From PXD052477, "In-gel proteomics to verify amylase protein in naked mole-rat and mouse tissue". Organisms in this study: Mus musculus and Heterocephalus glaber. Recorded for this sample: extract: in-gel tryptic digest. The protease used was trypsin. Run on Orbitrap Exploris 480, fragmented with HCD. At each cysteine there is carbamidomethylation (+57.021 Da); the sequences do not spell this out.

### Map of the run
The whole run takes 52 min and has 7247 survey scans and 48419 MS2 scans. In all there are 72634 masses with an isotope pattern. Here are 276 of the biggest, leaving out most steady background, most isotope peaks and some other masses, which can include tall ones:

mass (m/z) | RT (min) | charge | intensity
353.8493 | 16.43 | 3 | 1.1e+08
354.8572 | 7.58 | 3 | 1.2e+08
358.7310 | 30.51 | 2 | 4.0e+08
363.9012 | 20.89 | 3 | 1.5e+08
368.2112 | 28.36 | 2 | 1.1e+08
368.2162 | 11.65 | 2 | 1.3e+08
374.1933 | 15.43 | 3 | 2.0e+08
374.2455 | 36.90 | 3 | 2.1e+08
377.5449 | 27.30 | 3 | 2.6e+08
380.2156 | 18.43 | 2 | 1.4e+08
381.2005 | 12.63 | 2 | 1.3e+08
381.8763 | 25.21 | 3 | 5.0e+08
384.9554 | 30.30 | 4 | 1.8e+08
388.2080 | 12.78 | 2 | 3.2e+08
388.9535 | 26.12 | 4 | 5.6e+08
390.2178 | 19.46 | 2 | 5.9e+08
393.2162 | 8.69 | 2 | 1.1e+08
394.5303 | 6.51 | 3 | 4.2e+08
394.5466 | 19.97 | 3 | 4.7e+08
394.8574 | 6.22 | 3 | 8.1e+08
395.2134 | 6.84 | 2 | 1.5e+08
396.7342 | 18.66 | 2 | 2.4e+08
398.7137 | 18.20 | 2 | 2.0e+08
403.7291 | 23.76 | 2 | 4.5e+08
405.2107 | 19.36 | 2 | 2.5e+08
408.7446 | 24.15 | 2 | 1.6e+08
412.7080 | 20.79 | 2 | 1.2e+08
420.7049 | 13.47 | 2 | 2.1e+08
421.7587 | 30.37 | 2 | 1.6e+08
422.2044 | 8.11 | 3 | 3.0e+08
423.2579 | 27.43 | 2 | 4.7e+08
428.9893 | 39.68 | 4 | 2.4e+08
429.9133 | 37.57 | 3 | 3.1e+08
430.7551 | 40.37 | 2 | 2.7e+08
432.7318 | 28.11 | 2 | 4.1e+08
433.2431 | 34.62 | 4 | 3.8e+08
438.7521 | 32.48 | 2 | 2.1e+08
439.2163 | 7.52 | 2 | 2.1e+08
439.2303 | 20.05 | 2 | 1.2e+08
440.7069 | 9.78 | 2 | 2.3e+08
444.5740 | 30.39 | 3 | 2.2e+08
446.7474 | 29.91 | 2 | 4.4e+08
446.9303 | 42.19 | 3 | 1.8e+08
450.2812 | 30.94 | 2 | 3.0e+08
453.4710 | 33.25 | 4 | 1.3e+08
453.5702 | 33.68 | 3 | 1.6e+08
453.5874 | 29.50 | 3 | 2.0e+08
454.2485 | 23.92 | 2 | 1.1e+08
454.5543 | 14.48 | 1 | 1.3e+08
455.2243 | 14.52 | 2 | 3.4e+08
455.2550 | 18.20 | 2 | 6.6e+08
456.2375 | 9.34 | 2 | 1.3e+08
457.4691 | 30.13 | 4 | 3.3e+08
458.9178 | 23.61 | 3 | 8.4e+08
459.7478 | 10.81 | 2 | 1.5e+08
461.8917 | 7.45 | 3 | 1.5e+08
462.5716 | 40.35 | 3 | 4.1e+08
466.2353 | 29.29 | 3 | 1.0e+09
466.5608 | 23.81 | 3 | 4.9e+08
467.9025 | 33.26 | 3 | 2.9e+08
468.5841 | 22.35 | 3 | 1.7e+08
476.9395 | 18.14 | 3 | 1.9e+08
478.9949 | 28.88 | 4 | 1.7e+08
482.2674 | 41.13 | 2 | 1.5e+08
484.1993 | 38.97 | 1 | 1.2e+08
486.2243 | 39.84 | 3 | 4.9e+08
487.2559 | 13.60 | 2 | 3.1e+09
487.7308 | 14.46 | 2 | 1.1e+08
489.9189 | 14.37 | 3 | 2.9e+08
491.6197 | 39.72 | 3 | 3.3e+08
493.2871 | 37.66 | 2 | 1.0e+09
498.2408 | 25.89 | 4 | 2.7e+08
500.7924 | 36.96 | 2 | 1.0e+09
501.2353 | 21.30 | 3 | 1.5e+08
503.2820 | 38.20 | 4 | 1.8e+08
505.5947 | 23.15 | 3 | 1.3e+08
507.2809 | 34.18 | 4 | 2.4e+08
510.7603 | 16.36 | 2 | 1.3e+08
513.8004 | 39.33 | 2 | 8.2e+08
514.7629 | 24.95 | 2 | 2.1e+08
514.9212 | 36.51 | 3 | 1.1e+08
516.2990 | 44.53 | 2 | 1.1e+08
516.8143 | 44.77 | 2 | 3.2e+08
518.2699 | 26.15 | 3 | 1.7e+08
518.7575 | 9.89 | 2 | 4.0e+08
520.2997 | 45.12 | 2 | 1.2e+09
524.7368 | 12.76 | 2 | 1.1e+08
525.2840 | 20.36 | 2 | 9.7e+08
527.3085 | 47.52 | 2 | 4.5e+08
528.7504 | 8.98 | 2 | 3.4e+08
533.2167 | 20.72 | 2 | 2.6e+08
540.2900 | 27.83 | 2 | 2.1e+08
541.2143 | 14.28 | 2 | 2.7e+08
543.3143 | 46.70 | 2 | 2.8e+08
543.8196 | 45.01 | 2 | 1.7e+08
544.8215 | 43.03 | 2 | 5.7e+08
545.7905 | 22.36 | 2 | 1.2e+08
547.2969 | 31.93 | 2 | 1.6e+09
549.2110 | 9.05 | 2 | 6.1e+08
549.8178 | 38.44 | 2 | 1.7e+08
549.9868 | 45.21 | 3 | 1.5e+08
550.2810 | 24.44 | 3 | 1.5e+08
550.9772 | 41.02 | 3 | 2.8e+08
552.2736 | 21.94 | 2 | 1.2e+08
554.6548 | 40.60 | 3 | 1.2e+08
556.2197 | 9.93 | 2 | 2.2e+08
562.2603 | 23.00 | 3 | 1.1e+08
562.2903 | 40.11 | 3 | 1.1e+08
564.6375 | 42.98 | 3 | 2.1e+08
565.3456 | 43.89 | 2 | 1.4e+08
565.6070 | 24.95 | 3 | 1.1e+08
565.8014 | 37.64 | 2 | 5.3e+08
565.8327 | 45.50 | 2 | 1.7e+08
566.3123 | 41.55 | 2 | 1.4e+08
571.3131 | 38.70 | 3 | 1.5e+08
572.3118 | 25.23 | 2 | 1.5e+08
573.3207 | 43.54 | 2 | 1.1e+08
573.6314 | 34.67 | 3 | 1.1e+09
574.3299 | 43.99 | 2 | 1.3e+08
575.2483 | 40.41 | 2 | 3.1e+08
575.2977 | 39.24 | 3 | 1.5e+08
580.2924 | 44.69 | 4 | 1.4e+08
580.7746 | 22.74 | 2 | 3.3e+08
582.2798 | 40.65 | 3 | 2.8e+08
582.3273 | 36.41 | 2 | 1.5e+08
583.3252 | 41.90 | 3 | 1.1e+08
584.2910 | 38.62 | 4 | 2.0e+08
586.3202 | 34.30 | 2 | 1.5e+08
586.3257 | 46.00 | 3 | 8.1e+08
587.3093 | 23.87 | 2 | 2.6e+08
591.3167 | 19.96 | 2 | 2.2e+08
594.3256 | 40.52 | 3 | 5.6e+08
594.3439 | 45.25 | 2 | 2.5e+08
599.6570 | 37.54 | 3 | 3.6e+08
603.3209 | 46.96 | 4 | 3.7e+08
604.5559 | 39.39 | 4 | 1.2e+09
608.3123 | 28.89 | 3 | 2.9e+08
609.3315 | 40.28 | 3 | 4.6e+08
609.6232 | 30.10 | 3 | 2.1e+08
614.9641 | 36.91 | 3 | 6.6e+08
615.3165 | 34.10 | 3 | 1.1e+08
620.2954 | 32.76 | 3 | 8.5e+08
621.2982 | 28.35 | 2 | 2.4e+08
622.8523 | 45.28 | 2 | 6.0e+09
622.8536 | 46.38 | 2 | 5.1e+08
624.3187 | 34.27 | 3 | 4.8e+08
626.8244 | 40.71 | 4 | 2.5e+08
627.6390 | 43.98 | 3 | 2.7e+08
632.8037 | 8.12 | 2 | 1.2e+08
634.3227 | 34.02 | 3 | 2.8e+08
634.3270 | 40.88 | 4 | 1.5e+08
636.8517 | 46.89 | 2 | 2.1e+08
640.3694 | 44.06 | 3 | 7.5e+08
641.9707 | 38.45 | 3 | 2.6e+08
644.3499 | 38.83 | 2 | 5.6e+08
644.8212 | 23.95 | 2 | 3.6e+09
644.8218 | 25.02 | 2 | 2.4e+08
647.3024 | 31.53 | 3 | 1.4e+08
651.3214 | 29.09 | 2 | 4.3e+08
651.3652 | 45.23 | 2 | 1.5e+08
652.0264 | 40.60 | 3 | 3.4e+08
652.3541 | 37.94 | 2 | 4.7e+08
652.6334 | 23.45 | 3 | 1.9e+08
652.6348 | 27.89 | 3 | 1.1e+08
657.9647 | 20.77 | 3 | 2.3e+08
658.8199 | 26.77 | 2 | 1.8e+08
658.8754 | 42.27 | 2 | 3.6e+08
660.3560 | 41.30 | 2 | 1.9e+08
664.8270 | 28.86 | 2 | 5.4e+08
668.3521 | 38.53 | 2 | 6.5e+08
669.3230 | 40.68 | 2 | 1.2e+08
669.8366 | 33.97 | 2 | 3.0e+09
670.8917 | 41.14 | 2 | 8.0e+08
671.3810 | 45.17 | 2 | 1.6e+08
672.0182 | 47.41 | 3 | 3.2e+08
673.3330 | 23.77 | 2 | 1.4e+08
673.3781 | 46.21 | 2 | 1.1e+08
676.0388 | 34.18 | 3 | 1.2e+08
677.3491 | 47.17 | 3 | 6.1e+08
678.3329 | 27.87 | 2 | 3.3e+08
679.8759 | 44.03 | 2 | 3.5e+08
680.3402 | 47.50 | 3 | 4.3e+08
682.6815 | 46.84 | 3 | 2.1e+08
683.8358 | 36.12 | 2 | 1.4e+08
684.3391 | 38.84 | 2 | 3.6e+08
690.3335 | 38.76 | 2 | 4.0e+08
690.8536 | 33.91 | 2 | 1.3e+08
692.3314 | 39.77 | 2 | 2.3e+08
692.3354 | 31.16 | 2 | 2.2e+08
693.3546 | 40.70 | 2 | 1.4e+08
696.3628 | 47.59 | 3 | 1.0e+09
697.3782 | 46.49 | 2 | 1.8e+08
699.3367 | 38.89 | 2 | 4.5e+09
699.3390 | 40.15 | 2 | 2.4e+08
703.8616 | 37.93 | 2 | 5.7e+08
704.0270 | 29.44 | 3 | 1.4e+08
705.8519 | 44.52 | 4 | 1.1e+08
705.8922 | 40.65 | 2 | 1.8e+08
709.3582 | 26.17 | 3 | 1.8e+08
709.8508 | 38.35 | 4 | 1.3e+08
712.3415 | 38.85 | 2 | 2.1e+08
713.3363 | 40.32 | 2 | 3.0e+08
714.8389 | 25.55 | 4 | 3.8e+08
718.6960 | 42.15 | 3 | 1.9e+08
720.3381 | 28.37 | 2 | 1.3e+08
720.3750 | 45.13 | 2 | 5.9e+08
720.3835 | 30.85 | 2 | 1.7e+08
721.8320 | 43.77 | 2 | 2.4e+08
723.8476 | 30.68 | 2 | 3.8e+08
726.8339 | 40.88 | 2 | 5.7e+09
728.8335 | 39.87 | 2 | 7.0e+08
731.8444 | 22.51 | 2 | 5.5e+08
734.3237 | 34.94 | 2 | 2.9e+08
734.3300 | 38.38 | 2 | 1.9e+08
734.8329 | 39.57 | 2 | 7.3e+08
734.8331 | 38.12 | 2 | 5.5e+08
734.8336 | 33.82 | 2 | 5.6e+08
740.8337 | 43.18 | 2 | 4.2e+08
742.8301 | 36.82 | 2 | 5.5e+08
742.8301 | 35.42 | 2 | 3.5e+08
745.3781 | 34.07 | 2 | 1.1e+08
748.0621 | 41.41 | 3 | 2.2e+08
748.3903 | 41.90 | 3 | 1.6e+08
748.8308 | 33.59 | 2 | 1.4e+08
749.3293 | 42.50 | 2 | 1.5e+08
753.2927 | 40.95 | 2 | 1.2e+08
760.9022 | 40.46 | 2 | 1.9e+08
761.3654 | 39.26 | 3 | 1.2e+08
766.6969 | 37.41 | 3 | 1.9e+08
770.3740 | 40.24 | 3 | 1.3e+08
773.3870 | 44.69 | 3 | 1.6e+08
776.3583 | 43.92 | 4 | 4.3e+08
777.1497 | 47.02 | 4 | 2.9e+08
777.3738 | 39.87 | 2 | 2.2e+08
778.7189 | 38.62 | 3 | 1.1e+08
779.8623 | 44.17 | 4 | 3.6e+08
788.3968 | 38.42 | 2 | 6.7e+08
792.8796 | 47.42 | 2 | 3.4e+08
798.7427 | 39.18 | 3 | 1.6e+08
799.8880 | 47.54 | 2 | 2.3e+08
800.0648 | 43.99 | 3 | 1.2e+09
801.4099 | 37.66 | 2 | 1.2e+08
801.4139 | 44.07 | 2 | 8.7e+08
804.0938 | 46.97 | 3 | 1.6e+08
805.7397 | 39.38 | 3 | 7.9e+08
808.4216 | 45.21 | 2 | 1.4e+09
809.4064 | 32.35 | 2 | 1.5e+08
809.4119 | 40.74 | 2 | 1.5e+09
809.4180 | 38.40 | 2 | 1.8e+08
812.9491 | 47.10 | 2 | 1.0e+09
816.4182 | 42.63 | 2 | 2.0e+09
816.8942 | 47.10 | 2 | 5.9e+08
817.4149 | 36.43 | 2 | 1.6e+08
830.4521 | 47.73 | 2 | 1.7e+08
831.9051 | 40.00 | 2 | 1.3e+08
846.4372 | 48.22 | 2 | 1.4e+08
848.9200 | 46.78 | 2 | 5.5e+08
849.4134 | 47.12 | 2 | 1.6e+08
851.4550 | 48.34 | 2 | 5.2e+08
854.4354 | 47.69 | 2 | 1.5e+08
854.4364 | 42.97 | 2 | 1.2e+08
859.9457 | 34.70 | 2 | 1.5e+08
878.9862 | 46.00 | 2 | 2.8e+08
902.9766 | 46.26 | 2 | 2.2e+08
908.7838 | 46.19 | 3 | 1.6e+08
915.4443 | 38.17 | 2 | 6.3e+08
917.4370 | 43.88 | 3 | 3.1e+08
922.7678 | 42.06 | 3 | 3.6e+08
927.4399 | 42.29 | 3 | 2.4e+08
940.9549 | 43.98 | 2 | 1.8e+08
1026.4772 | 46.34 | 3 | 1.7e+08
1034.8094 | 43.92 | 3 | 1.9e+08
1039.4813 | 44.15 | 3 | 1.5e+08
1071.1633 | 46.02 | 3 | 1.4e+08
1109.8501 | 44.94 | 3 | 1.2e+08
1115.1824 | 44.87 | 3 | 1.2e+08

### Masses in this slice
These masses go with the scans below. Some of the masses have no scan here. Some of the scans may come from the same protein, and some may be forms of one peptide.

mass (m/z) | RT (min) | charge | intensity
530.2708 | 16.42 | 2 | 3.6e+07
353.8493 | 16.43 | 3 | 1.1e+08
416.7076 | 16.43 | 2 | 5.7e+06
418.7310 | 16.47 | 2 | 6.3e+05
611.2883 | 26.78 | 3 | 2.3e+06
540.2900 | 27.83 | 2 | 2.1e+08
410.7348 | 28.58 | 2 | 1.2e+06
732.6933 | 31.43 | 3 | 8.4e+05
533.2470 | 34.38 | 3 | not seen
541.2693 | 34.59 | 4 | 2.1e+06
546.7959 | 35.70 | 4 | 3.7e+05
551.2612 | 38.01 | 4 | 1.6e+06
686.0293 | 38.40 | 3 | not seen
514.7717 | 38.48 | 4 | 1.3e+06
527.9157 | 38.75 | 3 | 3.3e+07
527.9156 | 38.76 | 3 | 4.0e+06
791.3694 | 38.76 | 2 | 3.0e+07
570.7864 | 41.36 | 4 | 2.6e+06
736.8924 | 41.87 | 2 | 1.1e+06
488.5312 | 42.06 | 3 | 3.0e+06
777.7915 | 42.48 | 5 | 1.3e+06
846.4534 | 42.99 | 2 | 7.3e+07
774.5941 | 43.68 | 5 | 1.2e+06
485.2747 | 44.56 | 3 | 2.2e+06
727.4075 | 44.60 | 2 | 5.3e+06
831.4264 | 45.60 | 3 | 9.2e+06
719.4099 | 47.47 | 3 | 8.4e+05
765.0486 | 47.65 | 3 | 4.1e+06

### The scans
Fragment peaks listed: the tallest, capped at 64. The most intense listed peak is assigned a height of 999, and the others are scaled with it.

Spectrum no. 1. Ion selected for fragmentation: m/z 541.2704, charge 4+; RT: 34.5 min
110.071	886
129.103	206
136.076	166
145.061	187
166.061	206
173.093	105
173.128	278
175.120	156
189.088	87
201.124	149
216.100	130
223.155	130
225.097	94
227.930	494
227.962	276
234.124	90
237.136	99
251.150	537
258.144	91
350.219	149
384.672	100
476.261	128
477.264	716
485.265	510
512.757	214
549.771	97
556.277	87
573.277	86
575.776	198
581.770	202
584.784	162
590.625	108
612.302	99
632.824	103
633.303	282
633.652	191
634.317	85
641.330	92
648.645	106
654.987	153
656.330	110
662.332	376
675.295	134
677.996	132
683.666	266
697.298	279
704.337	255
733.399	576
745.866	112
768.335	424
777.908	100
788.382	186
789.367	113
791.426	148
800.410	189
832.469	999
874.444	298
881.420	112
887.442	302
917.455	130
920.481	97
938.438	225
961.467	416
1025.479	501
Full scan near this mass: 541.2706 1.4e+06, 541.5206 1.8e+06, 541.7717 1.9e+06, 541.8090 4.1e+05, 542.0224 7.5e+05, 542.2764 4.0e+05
Fragment annotation: {"175.120": "y1", "697.298": "y5", "768.335": "y6", "384.672": "y6^2+", "881.420": "y7", "938.438": "y8", "1025.479": "y9", "581.770": "y10^2+", "917.455": "y16^2+", "683.666": "y19^3+", "201.124": "b2", "258.144": "b3", "788.382": "b8", "641.330": "b13^2+", "733.399": "b15^2+", "633.303": "y5-CH4SO", "704.337": "y6-CH4SO", "874.444": "y8-CH4SO", "549.771": "y10-CH4SO^2+", "800.410": "y14-H2O^2+", "656.330": "b7-NH3", "632.824": "b13-NH3^2+", "173.128": "a2", "216.100": "int SGA", "350.219": "int IVH", "110.071": "imm(H)", "136.076": "imm(Y)"}
Proposed sequence: ISGASEKDIVHSGLAYT(-h2o)M(ox)ER
Probability: 0.65
Competing matches: ISGASEKDIVHSGLAYTM(ox)E(-h2o)R (prob. 0.25)
From: Glutamate dehydrogenase 1, mitochondrial (Glud1, P26443, Mus musculus)

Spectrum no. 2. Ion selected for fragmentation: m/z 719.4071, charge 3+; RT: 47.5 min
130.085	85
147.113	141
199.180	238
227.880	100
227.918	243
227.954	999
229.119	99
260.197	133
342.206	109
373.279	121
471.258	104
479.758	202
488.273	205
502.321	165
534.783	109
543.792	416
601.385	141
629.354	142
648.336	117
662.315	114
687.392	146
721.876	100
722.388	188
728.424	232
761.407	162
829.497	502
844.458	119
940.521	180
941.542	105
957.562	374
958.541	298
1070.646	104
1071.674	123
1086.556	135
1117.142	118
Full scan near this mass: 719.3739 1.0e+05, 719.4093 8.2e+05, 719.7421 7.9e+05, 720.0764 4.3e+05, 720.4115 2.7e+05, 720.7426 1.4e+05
Fragment annotation: {"147.113": "y1", "260.197": "y2", "373.279": "y3", "502.321": "y4", "601.385": "y5", "829.497": "y7", "957.562": "y8", "1070.646": "y9", "629.354": "b5", "728.424": "b6", "479.758": "b8^2+", "1086.556": "b9", "543.792": "b9^2+", "721.876": "b12^2+", "130.085": "y1-NH3", "940.521": "y8-NH3", "534.783": "b9-H2O^2+", "199.180": "a2", "229.119": "int DI"}
Proposed sequence: LLQHHVTEQLQDIVEILK
Probability: 0.99
Competing matches: none
From: Protein phosphatase 1H (PPM1H, A0A0P6JD57, Heterocephalus glaber)

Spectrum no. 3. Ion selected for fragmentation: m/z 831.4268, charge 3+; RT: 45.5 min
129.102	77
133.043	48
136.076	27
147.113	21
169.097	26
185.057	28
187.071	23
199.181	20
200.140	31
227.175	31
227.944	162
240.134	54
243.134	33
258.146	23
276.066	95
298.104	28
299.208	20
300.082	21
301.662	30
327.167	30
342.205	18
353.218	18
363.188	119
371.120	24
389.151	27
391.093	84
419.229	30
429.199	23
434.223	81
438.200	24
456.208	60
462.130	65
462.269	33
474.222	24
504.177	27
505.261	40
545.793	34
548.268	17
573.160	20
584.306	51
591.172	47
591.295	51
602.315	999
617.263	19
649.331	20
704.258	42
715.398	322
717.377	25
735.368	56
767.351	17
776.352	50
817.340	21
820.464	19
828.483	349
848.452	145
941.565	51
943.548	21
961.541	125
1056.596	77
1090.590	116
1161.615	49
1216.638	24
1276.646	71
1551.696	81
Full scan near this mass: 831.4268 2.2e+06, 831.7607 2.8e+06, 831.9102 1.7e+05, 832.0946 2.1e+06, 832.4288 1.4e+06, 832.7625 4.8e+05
Fragment annotation: {"147.113": "y1", "363.188": "y3", "434.223": "y4", "505.261": "y5", "602.315": "y6", "301.662": "y6^2+", "715.398": "y7", "828.483": "y8", "941.565": "y9", "1056.596": "y10", "1216.638": "y11", "200.140": "b2", "299.208": "b3", "462.269": "b4", "735.368": "b7", "848.452": "b8", "961.541": "b9", "1090.590": "b10", "545.793": "b10^2+", "1161.615": "b11", "1276.646": "b12", "1551.696": "b14", "776.352": "b14^2+", "129.102": "y1-H2O", "258.146": "y2-H2O", "584.306": "y6-H2O", "767.351": "b14-H2O^2+", "169.097": "int PA", "187.071": "int EG", "199.181": "int IL-CO", "227.175": "int IL", "240.134": "int PAA", "243.134": "int LE", "276.066": "int DC", "327.167": "int PAAS", "342.205": "int DIL", "353.218": "int IPAA", "389.151": "int CDI", "391.093": "int DCD", "429.199": "int LEAD", "456.208": "int PAASE", "462.130": "int ADCD", "504.177": "int DCDI", "133.043": "imm(C(cam))", "136.076": "imm(Y)"}
Proposed sequence: AKVYEGSILEADCDILIPAASEK
Probability: 0.99
Competing matches: none
From: Glutamate dehydrogenase 1, mitochondrial (Glud1, P26443, Mus musculus)

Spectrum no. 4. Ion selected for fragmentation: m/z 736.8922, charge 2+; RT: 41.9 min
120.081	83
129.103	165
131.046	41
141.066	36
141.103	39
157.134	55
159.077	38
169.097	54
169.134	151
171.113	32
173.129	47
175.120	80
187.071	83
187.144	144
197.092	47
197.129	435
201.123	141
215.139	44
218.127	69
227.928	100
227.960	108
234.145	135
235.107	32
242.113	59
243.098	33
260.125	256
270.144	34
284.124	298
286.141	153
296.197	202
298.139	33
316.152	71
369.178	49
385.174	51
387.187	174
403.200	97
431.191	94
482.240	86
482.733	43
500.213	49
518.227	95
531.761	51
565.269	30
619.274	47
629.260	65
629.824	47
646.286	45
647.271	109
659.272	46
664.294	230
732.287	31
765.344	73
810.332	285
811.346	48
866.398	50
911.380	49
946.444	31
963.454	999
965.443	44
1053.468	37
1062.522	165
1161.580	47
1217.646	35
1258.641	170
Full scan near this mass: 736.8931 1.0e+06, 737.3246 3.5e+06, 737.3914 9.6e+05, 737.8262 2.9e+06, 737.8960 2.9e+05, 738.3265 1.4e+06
Fragment annotation: {"175.120": "y1", "565.269": "y4", "765.344": "y6", "866.398": "y7", "963.454": "y8", "1062.522": "y9", "531.761": "y9^2+", "1161.580": "y10", "1258.641": "y11", "629.824": "y11^2+", "215.139": "b2", "197.129": "b2-H2O", "187.144": "a2", "270.144": "int PTA", "296.197": "int PVV", "120.081": "imm(F)"}
Proposed sequence: TIPVVPTAEFQDR
Probability: 0.99
Competing matches: none
From: Glutamate dehydrogenase 1, mitochondrial (Glud1, P26443, Mus musculus)

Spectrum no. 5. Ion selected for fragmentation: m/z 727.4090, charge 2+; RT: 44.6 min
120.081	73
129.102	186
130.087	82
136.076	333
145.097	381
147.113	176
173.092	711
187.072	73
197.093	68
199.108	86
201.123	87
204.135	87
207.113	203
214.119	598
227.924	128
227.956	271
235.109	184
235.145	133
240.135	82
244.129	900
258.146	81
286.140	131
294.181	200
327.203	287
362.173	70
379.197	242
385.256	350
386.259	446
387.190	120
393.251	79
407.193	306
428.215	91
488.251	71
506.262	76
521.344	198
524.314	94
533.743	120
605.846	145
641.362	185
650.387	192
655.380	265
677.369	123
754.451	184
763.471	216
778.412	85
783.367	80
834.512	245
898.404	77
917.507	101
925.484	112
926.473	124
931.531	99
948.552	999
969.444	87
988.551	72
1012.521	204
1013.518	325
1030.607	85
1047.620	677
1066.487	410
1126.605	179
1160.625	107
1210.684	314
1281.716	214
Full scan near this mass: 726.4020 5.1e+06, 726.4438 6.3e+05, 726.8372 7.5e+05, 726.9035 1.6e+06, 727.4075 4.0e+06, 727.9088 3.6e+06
Fragment annotation: {"147.113": "y1", "294.181": "y2", "393.251": "y3", "521.344": "y4", "650.387": "y5", "763.471": "y6", "834.512": "y7", "948.552": "y8", "1047.620": "y9", "524.314": "y9^2+", "1210.684": "y10", "605.846": "y10^2+", "1281.716": "y11", "641.362": "y11^2+", "173.092": "b2", "244.129": "b3", "407.193": "b4", "506.262": "b5", "1160.625": "b11", "129.102": "y1-H2O", "130.087": "y1-NH3", "931.531": "y8-NH3", "488.251": "b5-H2O", "145.097": "a2", "379.197": "a4", "207.113": "int AY-CO", "214.119": "int VN", "235.109": "int AY", "240.135": "int EK-H2O", "258.146": "int EK", "428.215": "int NAIE", "120.081": "imm(F)", "136.076": "imm(Y)"}
Proposed sequence: TAAYVNAIEKVFK
Probability: 0.99
Competing matches: none
From: Glutamate dehydrogenase 1, mitochondrial (Glud1, P26443, Mus musculus)

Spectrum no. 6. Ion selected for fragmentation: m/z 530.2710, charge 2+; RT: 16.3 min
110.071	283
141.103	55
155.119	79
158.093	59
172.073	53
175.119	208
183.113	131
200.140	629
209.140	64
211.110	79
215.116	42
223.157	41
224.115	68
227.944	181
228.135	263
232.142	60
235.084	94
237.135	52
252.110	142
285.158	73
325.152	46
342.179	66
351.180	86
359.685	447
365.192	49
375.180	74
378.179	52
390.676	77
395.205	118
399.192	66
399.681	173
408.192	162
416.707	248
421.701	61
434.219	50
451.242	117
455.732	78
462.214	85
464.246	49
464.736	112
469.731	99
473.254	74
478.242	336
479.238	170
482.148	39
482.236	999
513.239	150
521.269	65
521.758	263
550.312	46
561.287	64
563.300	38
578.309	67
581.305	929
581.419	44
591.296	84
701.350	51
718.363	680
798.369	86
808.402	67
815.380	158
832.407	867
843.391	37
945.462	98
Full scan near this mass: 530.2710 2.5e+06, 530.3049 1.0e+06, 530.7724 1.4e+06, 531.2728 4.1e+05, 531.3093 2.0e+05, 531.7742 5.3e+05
Fragment annotation: {"175.119": "y1", "232.142": "y2", "395.205": "y3", "482.236": "y4", "581.305": "y5", "718.363": "y6", "359.685": "y6^2+", "832.407": "y7", "416.707": "y7^2+", "473.254": "y8^2+", "228.135": "b2", "342.179": "b3", "479.238": "b4", "578.309": "b5", "158.093": "y1-NH3", "215.116": "y2-NH3", "378.179": "y3-NH3", "563.300": "y5-H2O", "815.380": "y7-NH3", "408.192": "y7-NH3^2+", "464.246": "y8-H2O^2+", "464.736": "y8-NH3^2+", "211.110": "b2-NH3", "325.152": "b3-NH3", "462.214": "b4-NH3", "200.140": "a2", "451.242": "a4", "550.312": "a5", "521.269": "precursor-H2O^2+", "521.758": "precursor-NH3^2+", "209.140": "int HV-CO", "224.115": "int NH-CO", "237.135": "int HV", "252.110": "int NH", "351.180": "int NHV", "365.192": "int LNH", "110.071": "imm(H)"}
Proposed sequence: NLNHVSYGR
Probability: 0.99
Competing matches: none
From: Glutamate dehydrogenase 1, mitochondrial (Glud1, P26443, Mus musculus)

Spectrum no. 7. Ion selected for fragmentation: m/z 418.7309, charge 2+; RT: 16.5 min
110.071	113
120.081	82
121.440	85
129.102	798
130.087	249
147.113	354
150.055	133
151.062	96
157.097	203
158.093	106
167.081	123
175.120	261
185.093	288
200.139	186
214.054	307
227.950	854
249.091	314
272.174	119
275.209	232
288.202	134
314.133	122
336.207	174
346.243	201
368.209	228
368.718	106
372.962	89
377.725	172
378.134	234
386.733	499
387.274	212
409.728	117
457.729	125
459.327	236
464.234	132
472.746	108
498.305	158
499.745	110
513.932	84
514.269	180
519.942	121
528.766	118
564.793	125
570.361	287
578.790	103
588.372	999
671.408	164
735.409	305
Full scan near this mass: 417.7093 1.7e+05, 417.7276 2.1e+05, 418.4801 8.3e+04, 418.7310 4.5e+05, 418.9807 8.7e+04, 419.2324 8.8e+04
Fragment annotation: {"147.113": "y1", "275.209": "y2", "346.243": "y3", "459.327": "y4", "588.372": "y5", "735.409": "y6", "368.209": "y6^2+", "249.091": "b2", "378.134": "b3", "129.102": "y1-H2O", "130.087": "y1-NH3", "570.361": "y5-H2O", "671.408": "y6-CH4SO", "336.207": "y6-CH4SO^2+", "185.093": "b2-CH4SO", "314.133": "b3-CH4SO", "386.733": "precursor-CH4SO^2+", "409.728": "precursor-H2O^2+"}
Proposed sequence: TM(ox)ELAKK
Probability: 0.99
Competing matches: none
From: Glutamate dehydrogenase 1, mitochondrial (Glud1, P26443, Mus musculus)

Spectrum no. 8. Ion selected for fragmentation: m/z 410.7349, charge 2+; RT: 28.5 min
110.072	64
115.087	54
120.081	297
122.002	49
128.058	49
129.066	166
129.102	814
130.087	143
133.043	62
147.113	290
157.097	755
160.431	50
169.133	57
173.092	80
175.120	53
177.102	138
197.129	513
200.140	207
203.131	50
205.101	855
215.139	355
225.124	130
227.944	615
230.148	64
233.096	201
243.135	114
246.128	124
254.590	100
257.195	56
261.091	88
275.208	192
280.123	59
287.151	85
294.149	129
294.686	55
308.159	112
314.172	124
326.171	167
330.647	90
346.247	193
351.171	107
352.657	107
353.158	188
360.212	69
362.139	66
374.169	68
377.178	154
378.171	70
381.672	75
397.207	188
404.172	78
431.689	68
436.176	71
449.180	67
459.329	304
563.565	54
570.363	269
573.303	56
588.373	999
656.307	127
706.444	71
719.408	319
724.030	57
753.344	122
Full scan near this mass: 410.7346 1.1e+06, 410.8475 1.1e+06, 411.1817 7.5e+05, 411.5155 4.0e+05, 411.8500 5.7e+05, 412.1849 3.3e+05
Against scan 7, this peptide measures about 15.99 Da lighter. The peaks in common include that scan's y1, y2, y3, y4 and y5. Moved by the same mass, divided by the ion's charge: scan 7's b2 to 233.096, b3 to 362.139, y6 to 719.408, y6^2+ to 360.212.
Fragment annotation: {"147.113": "y1", "275.208": "y2", "346.247": "y3", "459.329": "y4", "588.373": "y5", "294.686": "y5^2+", "719.408": "y6", "360.212": "y6^2+", "233.096": "b2", "362.139": "b3", "129.102": "y1-H2O", "130.087": "y1-NH3", "257.195": "y2-H2O", "570.363": "y5-H2O", "205.101": "a2", "314.172": "int ELA"}
Proposed sequence: TMELAKK
Probability: 0.99
Competing matches: none
From: Glutamate dehydrogenase 1, mitochondrial (Glud1, P26443, Mus musculus)

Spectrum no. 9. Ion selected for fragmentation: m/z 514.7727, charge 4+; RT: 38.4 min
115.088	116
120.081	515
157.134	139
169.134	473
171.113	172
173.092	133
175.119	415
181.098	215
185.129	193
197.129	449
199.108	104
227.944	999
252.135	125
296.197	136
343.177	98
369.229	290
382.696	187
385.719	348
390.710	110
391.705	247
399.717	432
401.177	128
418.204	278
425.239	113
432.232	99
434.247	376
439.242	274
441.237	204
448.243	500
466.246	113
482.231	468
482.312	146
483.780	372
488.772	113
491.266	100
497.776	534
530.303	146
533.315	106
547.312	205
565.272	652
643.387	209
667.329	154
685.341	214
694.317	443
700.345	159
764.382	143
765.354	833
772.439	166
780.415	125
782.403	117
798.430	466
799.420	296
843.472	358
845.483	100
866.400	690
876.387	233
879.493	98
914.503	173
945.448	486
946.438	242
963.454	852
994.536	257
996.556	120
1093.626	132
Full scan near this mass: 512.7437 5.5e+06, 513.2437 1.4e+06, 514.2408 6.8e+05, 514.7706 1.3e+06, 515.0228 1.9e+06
Against scan 4, this peptide measures about 583.29 Da heavier. Recurring here: that scan's y1, y4, y6, y7 and y8. Moved by the same mass: that scan's b2 to 798.430 (b8 here).
Fragment annotation: {"175.119": "y1", "418.204": "y3", "565.272": "y4", "694.317": "y5", "765.354": "y6", "866.400": "y7", "963.454": "y8", "482.231": "y8^2+", "685.341": "b7", "343.177": "b7^2+", "798.430": "b8", "399.717": "b8^2+", "448.243": "b9^2+", "497.776": "b10^2+", "1093.626": "b11", "547.312": "b11^2+", "401.177": "y3-NH3", "945.448": "y8-H2O", "946.438": "y8-NH3", "667.329": "b7-H2O", "780.415": "b8-H2O", "390.710": "b8-H2O^2+", "439.242": "b9-H2O^2+", "488.772": "b10-H2O^2+", "169.134": "int PV-CO", "171.113": "int PT-CO", "173.092": "int TA", "181.098": "int PT-H2O", "197.129": "int PV", "199.108": "int PT", "296.197": "int PVV", "120.081": "imm(F)"}
Proposed sequence: FGKHGGTIPVVPTAEFQDR
Probability: 0.99
Competing matches: none
From: Glutamate dehydrogenase 1, mitochondrial (Glud1, P26443, Mus musculus)

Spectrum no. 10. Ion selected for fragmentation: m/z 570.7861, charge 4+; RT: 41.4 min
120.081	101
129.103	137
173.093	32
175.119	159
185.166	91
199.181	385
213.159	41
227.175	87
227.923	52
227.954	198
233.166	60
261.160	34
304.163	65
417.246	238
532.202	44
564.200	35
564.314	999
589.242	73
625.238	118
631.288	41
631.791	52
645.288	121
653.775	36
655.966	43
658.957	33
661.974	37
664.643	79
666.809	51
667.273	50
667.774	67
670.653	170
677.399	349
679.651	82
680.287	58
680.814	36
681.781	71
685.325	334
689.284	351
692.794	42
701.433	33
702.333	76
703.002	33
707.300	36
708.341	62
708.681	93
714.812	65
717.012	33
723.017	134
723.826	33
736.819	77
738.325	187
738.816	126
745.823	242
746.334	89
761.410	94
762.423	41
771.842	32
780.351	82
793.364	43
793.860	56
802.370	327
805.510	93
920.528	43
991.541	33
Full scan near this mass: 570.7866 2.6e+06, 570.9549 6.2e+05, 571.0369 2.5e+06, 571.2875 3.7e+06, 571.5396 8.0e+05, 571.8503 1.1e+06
Fragment annotation: {"175.119": "y1", "304.163": "y2", "417.246": "y3", "564.314": "y4", "677.399": "y5", "920.528": "y7", "685.325": "y19^3+", "723.017": "y20^3+", "227.175": "b2", "802.370": "b16^2+", "793.364": "b16-H2O^2+", "793.860": "b16-NH3^2+", "199.181": "a2", "233.166": "int IF-CO", "261.160": "int IF", "564.200": "int PTTPE(ca)", "120.081": "imm(F)"}
Proposed sequence: IIAEGANGPTTPEADKIFLER with a calcium ion in place of two protons (+37.947 Da) (unlocalised)
Probability: 0.40
Competing matches: none
From: Glutamate dehydrogenase 1, mitochondrial (Glud1, P26443, Mus musculus), if the peptide is right

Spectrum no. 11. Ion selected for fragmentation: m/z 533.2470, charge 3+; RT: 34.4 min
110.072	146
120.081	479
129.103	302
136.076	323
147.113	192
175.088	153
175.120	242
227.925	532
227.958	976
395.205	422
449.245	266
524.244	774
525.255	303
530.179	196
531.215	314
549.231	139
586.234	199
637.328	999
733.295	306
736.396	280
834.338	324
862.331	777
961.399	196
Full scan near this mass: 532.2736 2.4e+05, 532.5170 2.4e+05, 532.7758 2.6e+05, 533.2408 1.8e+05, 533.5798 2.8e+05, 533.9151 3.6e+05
Fragment annotation: {"175.120": "y1", "395.205": "y3", "524.244": "y4", "637.328": "y5", "736.396": "y6", "531.215": "b5", "733.295": "b6", "862.331": "b7", "961.399": "b8", "525.255": "y8-H2O^2+", "834.338": "a7", "136.076": "imm(Y)"}
Proposed sequence: RDDGSW(ox)EVIEGYR
Probability: 0.90
Competing matches: none
From: Glutamate dehydrogenase 1, mitochondrial (Glud1, P26443, Mus musculus)

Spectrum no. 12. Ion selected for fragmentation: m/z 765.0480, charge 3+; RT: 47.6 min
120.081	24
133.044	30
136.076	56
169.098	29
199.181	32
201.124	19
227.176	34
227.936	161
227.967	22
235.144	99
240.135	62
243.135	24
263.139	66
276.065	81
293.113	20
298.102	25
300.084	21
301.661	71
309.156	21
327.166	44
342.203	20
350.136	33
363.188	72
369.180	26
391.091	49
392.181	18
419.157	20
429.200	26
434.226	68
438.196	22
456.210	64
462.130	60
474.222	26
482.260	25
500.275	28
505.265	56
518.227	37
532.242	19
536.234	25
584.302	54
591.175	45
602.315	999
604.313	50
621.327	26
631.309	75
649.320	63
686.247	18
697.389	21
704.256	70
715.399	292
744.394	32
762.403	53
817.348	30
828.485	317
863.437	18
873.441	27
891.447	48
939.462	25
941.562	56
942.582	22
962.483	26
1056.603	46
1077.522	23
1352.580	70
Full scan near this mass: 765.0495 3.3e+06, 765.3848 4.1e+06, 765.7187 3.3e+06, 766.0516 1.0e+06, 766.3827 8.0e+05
Compared with scan 3, the neutral mass is about 199.14 Da lighter. Recurring here: scan 3's y4, y5, y6, y6^2+, y7, y8, y9 and y10. Moved by the same mass: scan 3's b4 to 263.139 (b2 here), b7 to 536.234 (b5 here), b8 to 649.320 (b6 here), b9 to 762.403 (b7 here), b10 to 891.447 (b8 here).
Fragment annotation: {"363.188": "y3", "434.226": "y4", "505.265": "y5", "602.315": "y6", "301.661": "y6^2+", "715.399": "y7", "828.485": "y8", "941.562": "y9", "1056.603": "y10", "263.139": "b2", "392.181": "b3", "536.234": "b5", "649.320": "b6", "762.403": "b7", "891.447": "b8", "962.483": "b9", "1077.522": "b10", "1352.580": "b12", "584.302": "y6-H2O", "697.389": "y7-H2O", "518.227": "b5-H2O", "631.309": "b6-H2O", "744.394": "b7-H2O", "873.441": "b8-H2O", "235.144": "a2", "621.327": "a6", "169.098": "int PA", "199.181": "int IL-CO", "201.124": "int SI", "227.176": "int IL", "240.135": "int PAA", "243.135": "int LE", "276.065": "int DC", "293.113": "int YE", "327.166": "int PAAS", "342.203": "int DIL", "350.136": "int YEG", "391.091": "int DCD", "429.200": "int LEAD", "456.210": "int PAASE", "462.130": "int ADCD", "133.044": "imm(C(cam))", "136.076": "imm(Y)"}
Proposed sequence: VYEGSILEADCDILIPAASEK
Probability: 0.99
Competing matches: none
From: Glutamate dehydrogenase 1, mitochondrial (Glud1, P26443, Mus musculus)

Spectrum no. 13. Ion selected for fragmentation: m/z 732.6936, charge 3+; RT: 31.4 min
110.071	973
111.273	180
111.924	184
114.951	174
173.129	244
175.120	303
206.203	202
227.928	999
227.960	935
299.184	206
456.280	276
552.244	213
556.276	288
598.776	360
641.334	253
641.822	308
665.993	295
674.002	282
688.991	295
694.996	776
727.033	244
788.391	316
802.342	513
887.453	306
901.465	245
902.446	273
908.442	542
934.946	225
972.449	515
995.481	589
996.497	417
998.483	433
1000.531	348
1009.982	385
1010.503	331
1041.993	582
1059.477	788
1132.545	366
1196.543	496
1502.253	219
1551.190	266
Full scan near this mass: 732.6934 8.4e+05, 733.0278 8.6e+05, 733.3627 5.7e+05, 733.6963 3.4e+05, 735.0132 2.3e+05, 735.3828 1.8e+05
Fragment annotation: {"175.120": "y1", "802.342": "y6", "972.449": "y8", "1059.477": "y9", "1196.543": "y10", "598.776": "y10^2+", "998.483": "y18^2+", "665.993": "y18^3+", "1041.993": "y19^2+", "694.996": "y19^3+", "788.391": "b8", "901.465": "b9", "1000.531": "b10", "641.334": "b13^2+", "173.129": "a2", "456.280": "int KDIV", "110.071": "imm(H)"}
Proposed sequence: ISGASEKDIVHSGLAYTM(diox)ER
Probability: 0.85
Competing matches: none
From: Glutamate dehydrogenase 1, mitochondrial (Glud1, P26443, Mus musculus)

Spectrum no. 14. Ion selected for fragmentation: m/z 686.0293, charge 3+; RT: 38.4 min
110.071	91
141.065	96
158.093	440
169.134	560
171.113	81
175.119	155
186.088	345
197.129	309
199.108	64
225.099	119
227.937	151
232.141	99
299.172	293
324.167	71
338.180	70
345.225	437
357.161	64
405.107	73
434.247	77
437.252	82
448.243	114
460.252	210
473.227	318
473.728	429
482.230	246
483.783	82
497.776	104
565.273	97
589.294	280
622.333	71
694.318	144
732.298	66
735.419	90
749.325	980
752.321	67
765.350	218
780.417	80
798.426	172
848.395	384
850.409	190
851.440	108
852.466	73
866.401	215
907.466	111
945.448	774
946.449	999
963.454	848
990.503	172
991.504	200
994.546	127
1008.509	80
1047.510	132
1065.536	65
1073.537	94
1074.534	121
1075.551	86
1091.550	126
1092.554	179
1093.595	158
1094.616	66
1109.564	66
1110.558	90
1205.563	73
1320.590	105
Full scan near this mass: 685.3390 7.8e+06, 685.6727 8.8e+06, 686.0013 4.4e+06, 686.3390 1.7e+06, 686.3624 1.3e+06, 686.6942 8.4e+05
The same neutral mass as scan 9, at another charge and at about the same time. The peaks in common include scan 9's b10^2+, y1, y4, y5, y6, y7, y8 and y8^2+.
Fragment annotation: {"175.119": "y1", "565.273": "y4", "694.318": "y5", "765.350": "y6", "866.401": "y7", "963.454": "y8", "482.230": "y8^2+", "798.426": "b8", "448.243": "b9^2+", "994.546": "b10", "497.776": "b10^2+", "158.093": "y1-NH3", "848.395": "y7-H2O", "945.448": "y8-H2O", "473.227": "y8-H2O^2+", "780.417": "b8-H2O", "110.071": "imm(H)"}
Proposed sequence: FGKHGGTIPVVPTAEFQDR
Probability: 0.99
Competing matches: none
From: Glutamate dehydrogenase 1, mitochondrial (Glud1, P26443, Mus musculus)
Probably mixed in: NALVSHLDGTTPVCEDIGR, charge 3, m/z 685.34; its peaks: b2 186.088, y2 232.141, b3 299.172, y3 345.225, y4 460.252, y5 589.294, b6 622.333, b7 735.419, y6 749.325, b9 907.466, b10 1008.509, b11 1109.564

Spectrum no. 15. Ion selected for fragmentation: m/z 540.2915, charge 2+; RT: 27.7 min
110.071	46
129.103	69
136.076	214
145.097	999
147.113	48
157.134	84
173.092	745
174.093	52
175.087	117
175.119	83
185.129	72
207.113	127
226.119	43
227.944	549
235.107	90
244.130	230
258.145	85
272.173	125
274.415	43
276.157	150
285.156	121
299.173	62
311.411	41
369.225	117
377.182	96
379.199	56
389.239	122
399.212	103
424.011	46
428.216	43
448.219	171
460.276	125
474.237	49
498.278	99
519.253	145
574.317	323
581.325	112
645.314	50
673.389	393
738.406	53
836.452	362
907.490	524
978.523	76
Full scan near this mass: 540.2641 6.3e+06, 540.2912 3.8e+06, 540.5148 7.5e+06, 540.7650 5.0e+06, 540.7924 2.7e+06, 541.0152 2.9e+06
Against scan 5, the neutral mass is about 374.23 Da lighter. Shared peaks include that scan's b2, b3 and y1. Moved by the same mass: that scan's y5 to 276.157 (y2 here), y6 to 389.239 (y3 here), y7 to 460.276 (y4 here), y8 to 574.317 (y5 here), y9 to 673.389 (y6 here).
Fragment annotation: {"147.113": "y1", "276.157": "y2", "389.239": "y3", "460.276": "y4", "574.317": "y5", "673.389": "y6", "836.452": "y7", "907.490": "y8", "978.523": "y9", "173.092": "b2", "244.130": "b3", "129.103": "y1-H2O", "258.145": "y2-H2O", "226.119": "b3-H2O", "145.097": "a2", "157.134": "int AI-CO", "185.129": "int AI", "207.113": "int AY-CO", "235.107": "int AY", "285.156": "int VNA", "299.173": "int NAI", "377.182": "int YVN", "428.216": "int NAIE", "448.219": "int AYVN", "136.076": "imm(Y)", "174.093": "b2 isotope"}
Proposed sequence: TAAYVNAIEK
Probability: 0.99
Competing matches: none
From: Glutamate dehydrogenase 1, mitochondrial (Glud1, P26443, Mus musculus)

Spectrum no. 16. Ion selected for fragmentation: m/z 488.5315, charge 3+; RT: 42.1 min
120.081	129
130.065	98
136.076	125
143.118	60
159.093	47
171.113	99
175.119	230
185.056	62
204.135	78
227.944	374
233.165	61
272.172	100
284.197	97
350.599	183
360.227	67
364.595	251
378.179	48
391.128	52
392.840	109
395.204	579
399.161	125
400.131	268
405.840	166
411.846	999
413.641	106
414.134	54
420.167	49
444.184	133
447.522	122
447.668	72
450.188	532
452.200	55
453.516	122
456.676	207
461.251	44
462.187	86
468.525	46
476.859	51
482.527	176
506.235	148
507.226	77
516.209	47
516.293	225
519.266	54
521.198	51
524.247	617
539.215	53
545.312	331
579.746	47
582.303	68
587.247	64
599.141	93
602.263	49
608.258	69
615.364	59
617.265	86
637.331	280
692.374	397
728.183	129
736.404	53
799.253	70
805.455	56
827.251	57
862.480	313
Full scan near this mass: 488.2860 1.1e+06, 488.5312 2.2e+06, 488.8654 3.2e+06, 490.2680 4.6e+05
Against scan 11, the neutral mass is about 134.15 Da lighter. The peaks in common include scan 11's y1, y3, y4, y5 and y6. Shifted by that mass: that scan's b7 to 728.183 (b6 here), b8 to 827.251 (b7 here).
Fragment annotation: {"175.119": "y1", "395.204": "y3", "524.247": "y4", "637.331": "y5", "736.404": "y6", "452.200": "y7^2+", "392.840": "y9^3+", "617.265": "y10^2+", "411.846": "y10^3+", "450.188": "y11^3+", "728.183": "b6", "827.251": "b7", "378.179": "y3-NH3", "506.235": "y4-H2O", "579.746": "y9-H2O^2+", "608.258": "y10-H2O^2+", "799.253": "a7", "482.527": "precursor-H2O^3+", "136.076": "imm(Y)", "159.093": "imm(W)"}
Proposed sequence: DDGSWEVIEGYR and a calcium ion in place of two protons (+37.947 Da), position not fixed by the fragments
Probability: 0.90
Competing matches: none
From: Glutamate dehydrogenase 1, mitochondrial (Glud1, P26443, Mus musculus)

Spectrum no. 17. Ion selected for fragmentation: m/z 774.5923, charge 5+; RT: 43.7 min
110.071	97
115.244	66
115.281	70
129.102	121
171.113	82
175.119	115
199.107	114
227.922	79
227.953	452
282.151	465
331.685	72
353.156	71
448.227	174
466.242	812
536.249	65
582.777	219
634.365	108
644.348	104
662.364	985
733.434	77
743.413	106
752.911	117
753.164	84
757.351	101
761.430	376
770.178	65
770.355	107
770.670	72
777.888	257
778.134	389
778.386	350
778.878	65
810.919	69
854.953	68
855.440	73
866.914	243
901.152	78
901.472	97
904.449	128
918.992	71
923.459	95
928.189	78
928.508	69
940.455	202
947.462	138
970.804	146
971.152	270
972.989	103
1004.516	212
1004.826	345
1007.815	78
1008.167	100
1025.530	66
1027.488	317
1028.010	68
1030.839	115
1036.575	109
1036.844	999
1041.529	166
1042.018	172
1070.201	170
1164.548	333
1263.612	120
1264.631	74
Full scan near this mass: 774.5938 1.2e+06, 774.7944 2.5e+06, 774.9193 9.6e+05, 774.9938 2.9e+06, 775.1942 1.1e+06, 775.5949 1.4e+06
Fragment annotation: {"175.119": "y1", "536.249": "y4", "770.355": "y6", "940.455": "y8", "1027.488": "y9", "1164.548": "y10", "582.777": "y10^2+", "1263.612": "y11", "970.804": "y26^3+", "1036.844": "y28^3+", "353.156": "b4", "466.242": "b5", "282.151": "b6^2+", "662.364": "b7", "331.685": "b7^2+", "761.430": "b8", "448.227": "b5-H2O", "644.348": "b7-H2O", "743.413": "b8-H2O", "901.472": "b17-NH3^2+", "972.989": "b19-H2O^2+", "634.365": "a7", "733.434": "a8", "171.113": "int GL", "199.107": "int PT", "110.071": "imm(H)"}
Proposed sequence: HGGTIPVVPTAEFQDRISGASEKDIVHSGLAYTMER
Probability: 0.90
Competing matches: none
From: Glutamate dehydrogenase 1, mitochondrial (Glud1, P26443, Mus musculus)

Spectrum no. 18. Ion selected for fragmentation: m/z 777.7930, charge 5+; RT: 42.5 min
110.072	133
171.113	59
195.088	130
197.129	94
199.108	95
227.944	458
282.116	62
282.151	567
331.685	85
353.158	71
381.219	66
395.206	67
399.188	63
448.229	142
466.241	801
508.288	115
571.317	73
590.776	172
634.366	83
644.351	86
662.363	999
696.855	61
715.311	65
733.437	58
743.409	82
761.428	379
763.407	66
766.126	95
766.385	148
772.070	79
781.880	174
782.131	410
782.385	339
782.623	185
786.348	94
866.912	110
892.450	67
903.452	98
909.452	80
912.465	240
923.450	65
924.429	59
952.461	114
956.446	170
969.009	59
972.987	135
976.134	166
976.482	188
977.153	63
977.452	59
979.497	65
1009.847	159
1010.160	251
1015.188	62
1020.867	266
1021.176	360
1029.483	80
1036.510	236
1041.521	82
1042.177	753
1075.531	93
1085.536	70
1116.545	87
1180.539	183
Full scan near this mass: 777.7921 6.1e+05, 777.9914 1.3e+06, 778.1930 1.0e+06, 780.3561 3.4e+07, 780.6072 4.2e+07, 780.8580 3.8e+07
Relative to scan 17, the neutral mass is about 16.00 Da heavier. The peaks in common include scan 17's b4, b5, b6^2+, b7, b7^2+ and b8. Moved by the same mass, divided by the ion's charge: that scan's y6 to 786.348, y8 to 956.446, y10 to 1180.539, y10^2+ to 590.776, y26^3+ to 976.134.
Fragment annotation: {"715.311": "y5", "786.348": "y6", "956.446": "y8", "1180.539": "y10", "590.776": "y10^2+", "696.855": "y12^2+", "909.452": "y24^3+", "952.461": "y25^3+", "976.134": "y26^3+", "1042.177": "y28^3+", "195.088": "b2", "353.158": "b4", "466.241": "b5", "282.151": "b6^2+", "662.363": "b7", "331.685": "b7^2+", "761.428": "b8", "381.219": "b8^2+", "892.450": "y8-CH4SO", "448.229": "b5-H2O", "644.351": "b7-H2O", "766.385": "b15-H2O^2+", "1116.545": "b22-H2O^2+", "634.366": "a7", "733.437": "a8", "171.113": "int GL", "197.129": "int PV", "199.108": "int PT", "395.206": "int HSGL", "399.188": "int PTAE", "110.072": "imm(H)"}
Proposed sequence: HGGTIPVVPTAEFQDRISGASEKDIVHSGLAYTM(ox)ER
Probability: 0.90
Competing matches: none
From: Glutamate dehydrogenase 1, mitochondrial (Glud1, P26443, Mus musculus)

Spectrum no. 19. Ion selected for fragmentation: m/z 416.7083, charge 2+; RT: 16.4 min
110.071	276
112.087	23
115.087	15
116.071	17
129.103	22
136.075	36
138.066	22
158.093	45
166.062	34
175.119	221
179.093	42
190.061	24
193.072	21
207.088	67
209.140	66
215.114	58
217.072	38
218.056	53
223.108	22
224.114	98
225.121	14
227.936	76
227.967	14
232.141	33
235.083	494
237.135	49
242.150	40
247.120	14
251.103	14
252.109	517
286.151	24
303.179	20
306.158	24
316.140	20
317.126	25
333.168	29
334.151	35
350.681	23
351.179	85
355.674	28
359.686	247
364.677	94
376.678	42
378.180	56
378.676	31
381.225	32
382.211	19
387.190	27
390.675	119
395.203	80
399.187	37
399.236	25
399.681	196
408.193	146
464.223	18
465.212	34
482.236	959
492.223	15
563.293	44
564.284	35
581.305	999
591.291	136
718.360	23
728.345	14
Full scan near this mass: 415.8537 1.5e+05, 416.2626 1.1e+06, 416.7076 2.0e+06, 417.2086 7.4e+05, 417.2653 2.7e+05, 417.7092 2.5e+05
Against scan 6, this peptide measures about 227.13 Da lighter. The two peak together, so the shorter may have broken off the longer in the ion source. Shared peaks include that scan's y1, y2, y3, y4, y5, y6 and y6^2+. Shifted by that mass: that scan's b4 to 252.109 (b2 here), b5 to 351.179 (b3 here).
Fragment annotation: {"175.119": "y1", "232.141": "y2", "395.203": "y3", "482.236": "y4", "581.305": "y5", "718.360": "y6", "359.686": "y6^2+", "252.109": "b2", "351.179": "b3", "158.093": "y1-NH3", "215.114": "y2-NH3", "378.180": "y3-NH3", "464.223": "y4-H2O", "465.212": "y4-NH3", "563.293": "y5-H2O", "564.284": "y5-NH3", "350.681": "y6-H2O^2+", "235.083": "b2-NH3", "333.168": "b3-H2O", "334.151": "b3-NH3", "224.114": "a2", "408.193": "precursor-NH3^2+", "209.140": "int HV-CO", "223.108": "int SY-CO", "237.135": "int HV", "251.103": "int SY", "110.071": "imm(H)", "112.087": "imm(R-NH3)", "136.075": "imm(Y)"}
Proposed sequence: NHVSYGR
Probability: 0.99
Competing matches: none
From: Glutamate dehydrogenase 1, mitochondrial (Glud1, P26443, Mus musculus)

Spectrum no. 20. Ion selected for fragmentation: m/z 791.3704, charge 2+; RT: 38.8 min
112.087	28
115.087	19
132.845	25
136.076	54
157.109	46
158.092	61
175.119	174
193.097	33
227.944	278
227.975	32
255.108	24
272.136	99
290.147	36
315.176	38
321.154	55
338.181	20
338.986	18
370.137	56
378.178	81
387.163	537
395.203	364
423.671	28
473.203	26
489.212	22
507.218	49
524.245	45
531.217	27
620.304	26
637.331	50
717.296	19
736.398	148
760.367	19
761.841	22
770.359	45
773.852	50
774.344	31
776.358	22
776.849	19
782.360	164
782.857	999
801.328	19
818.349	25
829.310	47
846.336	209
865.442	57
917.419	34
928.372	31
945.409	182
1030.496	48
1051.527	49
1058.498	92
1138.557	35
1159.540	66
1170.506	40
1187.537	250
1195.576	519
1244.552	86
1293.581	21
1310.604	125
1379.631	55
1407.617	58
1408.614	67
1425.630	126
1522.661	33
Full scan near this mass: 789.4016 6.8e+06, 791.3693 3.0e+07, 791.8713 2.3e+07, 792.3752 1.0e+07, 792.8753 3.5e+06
Relative to scan 11, this peptide measures about 15.99 Da lighter. Recurring here: scan 11's b5, y1, y3, y4, y5 and y6. Moved by the same mass: that scan's b6 to 717.296, b7 to 846.336, b8 to 945.409.
Fragment annotation: {"175.119": "y1", "338.181": "y2", "395.203": "y3", "524.245": "y4", "637.331": "y5", "736.398": "y6", "865.442": "y7", "1051.527": "y8", "1138.557": "y9", "1195.576": "y10", "1310.604": "y11", "1425.630": "y12", "272.136": "b2", "387.163": "b3", "531.217": "b5", "717.296": "b6", "846.336": "b7", "423.671": "b7^2+", "945.409": "b8", "473.203": "b8^2+", "1058.498": "b9", "1187.537": "b10", "1244.552": "b11", "1407.617": "b12", "157.109": "y1-H2O", "158.092": "y1-NH3", "321.154": "y2-NH3", "378.178": "y3-NH3", "507.218": "y4-NH3", "620.304": "y5-NH3", "1293.581": "y11-NH3", "1408.614": "y12-NH3", "255.108": "b2-NH3", "370.137": "b3-NH3", "829.310": "b7-NH3", "928.372": "b8-NH3", "1170.506": "b10-NH3", "818.349": "a7", "1030.496": "a9", "1159.540": "a10", "1379.631": "a12", "782.360": "precursor-H2O^2+", "782.857": "precursor-NH3^2+", "112.087": "imm(R-NH3)", "136.076": "imm(Y)"}
Proposed sequence: RDDGSWEVIEGYR
Probability: 0.99
Competing matches: none
From: Glutamate dehydrogenase 1, mitochondrial (Glud1, P26443, Mus musculus)

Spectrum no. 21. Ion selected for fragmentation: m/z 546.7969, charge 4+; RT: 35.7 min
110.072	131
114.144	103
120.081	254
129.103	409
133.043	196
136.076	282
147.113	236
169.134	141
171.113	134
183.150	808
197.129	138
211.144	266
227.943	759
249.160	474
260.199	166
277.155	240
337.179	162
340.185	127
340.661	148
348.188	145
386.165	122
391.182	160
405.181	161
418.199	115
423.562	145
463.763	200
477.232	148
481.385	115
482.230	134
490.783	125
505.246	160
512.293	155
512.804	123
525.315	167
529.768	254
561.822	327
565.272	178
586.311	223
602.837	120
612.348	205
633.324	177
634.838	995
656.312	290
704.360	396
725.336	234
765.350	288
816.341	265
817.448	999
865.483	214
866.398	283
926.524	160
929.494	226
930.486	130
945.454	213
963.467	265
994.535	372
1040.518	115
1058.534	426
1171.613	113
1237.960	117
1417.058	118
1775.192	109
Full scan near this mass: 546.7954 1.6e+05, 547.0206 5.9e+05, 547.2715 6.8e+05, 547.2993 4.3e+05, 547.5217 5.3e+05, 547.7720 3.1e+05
Compared with scan 14, the neutral mass is about 128.09 Da heavier. The peaks in common include that scan's y4, y6, y7 and y8^2+. Shifted by that mass, divided by the ion's charge: that scan's b8 to 926.524 (b9 here), b9^2+ to 512.293 (b10^2+ here), b10^2+ to 561.822 (b11^2+ here).
Fragment annotation: {"418.199": "y3", "565.272": "y4", "765.350": "y6", "866.398": "y7", "482.230": "y8^2+", "926.524": "b9", "463.763": "b9^2+", "512.293": "b10^2+", "561.822": "b11^2+", "945.454": "y8-H2O", "348.188": "b7-NH3^2+", "602.837": "b12-NH3^2+", "110.072": "imm(H)", "120.081": "imm(F)"}
Proposed sequence: KFGKHGGTIPVVPTAEFQDR
Probability: 0.90
Competing matches: none
From: Glutamate dehydrogenase 1, mitochondrial (Glud1, P26443, Mus musculus)
Probably mixed in: VAHSFNCTPIEGM(ox)LSHQLK, charge 4, m/z 547.02; its peaks: y1 147.113, b2 171.113, y2 260.199, y4 525.315, y5 612.348, b6 656.312, b7 816.341, y9 1058.534, y10 1171.613

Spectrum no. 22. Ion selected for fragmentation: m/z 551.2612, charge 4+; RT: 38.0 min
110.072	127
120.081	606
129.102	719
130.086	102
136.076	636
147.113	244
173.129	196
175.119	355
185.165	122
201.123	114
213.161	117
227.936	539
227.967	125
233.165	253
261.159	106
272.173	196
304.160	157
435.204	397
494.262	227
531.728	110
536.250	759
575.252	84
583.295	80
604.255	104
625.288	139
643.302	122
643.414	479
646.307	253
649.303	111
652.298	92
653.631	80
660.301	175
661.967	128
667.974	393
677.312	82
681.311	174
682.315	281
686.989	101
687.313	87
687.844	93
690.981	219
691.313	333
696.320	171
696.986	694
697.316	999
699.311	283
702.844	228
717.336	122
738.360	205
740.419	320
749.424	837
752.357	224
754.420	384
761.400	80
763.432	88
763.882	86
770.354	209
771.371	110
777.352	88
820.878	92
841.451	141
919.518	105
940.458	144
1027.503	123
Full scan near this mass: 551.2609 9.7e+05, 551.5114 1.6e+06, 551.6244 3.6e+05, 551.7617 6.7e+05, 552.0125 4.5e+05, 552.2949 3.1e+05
Compared with scan 13, the neutral mass is about 5.96 Da heavier. The peaks in common include scan 13's y1. Moved by the same mass, divided by the ion's charge: scan 13's y18^3+ to 667.974, y19^3+ to 696.986.
Fragment annotation: {"175.119": "y1", "304.160": "y2", "435.204": "y3", "536.250": "y4", "699.311": "y5", "770.354": "y6", "940.458": "y8", "1027.503": "y9", "625.288": "y16^3+", "667.974": "y18^3+", "696.986": "y19^3+", "201.123": "b2", "660.301": "b13^2+", "752.357": "b15^2+", "681.311": "y5-H2O", "820.878": "y14-NH3^2+", "173.129": "a2", "110.072": "imm(H)", "136.076": "imm(Y)", "697.316": "y19^3+ isotope"}
Proposed sequence: ISGASEKDIVHSGLAYTMER and a calcium ion in place of two protons (+37.947 Da), position not fixed by the fragments
Probability: 0.90
Competing matches: none
From: Glutamate dehydrogenase 1, mitochondrial (Glud1, P26443, Mus musculus)

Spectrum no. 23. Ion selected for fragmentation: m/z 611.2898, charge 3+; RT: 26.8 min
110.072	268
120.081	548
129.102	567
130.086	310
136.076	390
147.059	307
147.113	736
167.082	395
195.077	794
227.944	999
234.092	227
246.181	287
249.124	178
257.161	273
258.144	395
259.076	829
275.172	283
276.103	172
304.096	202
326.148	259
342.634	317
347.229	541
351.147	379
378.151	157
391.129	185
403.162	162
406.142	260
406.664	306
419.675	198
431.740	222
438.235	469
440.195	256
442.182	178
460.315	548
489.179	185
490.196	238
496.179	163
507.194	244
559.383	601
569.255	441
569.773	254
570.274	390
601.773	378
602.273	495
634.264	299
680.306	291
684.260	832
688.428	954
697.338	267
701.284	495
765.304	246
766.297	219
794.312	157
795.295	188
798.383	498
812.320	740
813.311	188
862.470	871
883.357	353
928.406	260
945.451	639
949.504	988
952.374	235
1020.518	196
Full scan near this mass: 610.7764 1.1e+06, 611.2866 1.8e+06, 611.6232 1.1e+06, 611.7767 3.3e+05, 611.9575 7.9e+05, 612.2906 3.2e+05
Fragment annotation: {"147.113": "y1", "246.181": "y2", "326.148": "b3", "684.260": "b6", "342.634": "b6^2+", "812.320": "b7", "406.664": "b7^2+", "883.357": "b8", "442.182": "b8^2+", "129.102": "y1-H2O", "130.086": "y1-NH3", "794.312": "b7-H2O", "795.295": "b7-NH3", "952.374": "b9-H2O", "496.179": "int HNED", "110.072": "imm(H)"}
Proposed sequence: STHNEDQASCEVLNVK at M+1
Probability: 0.75
Competing matches: STHNEDQASCEVLN(deam)VK (prob. 0.10)
From: Protein phosphatase 1H (PPM1H, A0A0P6JD57, Heterocephalus glaber)

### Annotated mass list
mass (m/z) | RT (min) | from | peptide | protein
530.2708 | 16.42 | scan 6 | NLNHVSYGR | Glud1
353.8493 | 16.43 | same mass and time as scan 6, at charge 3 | NLNHVSYGR | Glud1
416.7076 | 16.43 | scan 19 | NHVSYGR | Glud1
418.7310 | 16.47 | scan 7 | TM(ox)ELAKK | Glud1
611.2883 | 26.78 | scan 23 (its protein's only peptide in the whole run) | STHNEDQASCEVLNVK at M+1 (uncertain) | PPM1H (rests on one peptide)
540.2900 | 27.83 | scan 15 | TAAYVNAIEK | Glud1
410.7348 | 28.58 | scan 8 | TMELAKK | Glud1
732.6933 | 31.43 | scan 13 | ISGASEKDIVHSGLAYTM(diox)ER | Glud1
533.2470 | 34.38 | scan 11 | RDDGSW(ox)EVIEGYR | Glud1
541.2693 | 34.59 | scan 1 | ISGASEKDIVHSGLAYT(-h2o)M(ox)ER (site uncertain) | Glud1
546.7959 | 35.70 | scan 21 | KFGKHGGTIPVVPTAEFQDR | Glud1
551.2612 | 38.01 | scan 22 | ISGASEKDIVHSGLAYTMER plus a calcium ion in place of two protons (+37.947 Da), site not determined | Glud1
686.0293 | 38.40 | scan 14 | FGKHGGTIPVVPTAEFQDR | Glud1
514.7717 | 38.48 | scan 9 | FGKHGGTIPVVPTAEFQDR | Glud1
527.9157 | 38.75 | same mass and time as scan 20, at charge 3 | RDDGSWEVIEGYR | Glud1
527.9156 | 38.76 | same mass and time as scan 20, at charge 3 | RDDGSWEVIEGYR | Glud1
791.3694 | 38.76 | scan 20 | RDDGSWEVIEGYR | Glud1
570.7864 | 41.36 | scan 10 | IIAEGANGPTTPEADKIFLER + a calcium ion in place of two protons (+37.947 Da) (site open) (only a guess) | Glud1, if the peptide is right
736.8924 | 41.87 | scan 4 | TIPVVPTAEFQDR | Glud1
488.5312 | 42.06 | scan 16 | DDGSWEVIEGYR, carrying a calcium ion in place of two protons (+37.947 Da) at an undetermined site | Glud1
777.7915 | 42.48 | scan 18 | HGGTIPVVPTAEFQDRISGASEKDIVHSGLAYTM(ox)ER | Glud1
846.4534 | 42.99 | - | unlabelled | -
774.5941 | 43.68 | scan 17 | HGGTIPVVPTAEFQDRISGASEKDIVHSGLAYTMER | Glud1
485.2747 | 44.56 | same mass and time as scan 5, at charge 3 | TAAYVNAIEKVFK | Glud1
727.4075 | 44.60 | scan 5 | TAAYVNAIEKVFK | Glud1
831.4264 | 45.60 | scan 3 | AKVYEGSILEADCDILIPAASEK | Glud1
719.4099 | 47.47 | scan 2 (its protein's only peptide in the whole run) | LLQHHVTEQLQDIVEILK | PPM1H (rests on one peptide)
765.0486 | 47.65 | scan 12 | VYEGSILEADCDILIPAASEK | Glud1

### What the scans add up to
- Scans 1, 3, 4, 5, 6, 7, 8, 9, 11, 12, 13, 14, 15, 16, 17, 18, 19, 20, 21 and 22: 14 peptides of Glutamate dehydrogenase 1, mitochondrial (Glud1, P26443, Mus musculus). These scans cover residues 124-136, 206-212, 364-386, 445-453, 477-516 and 536-548 of its 558 residues. Scan 10 may belong here too.
- Scans 2 and 23: 2 peptides of Protein phosphatase 1H (PPM1H, A0A0P6JD57, Heterocephalus glaber). These scans cover residues 89-104 and 164-181 of its 513 residues.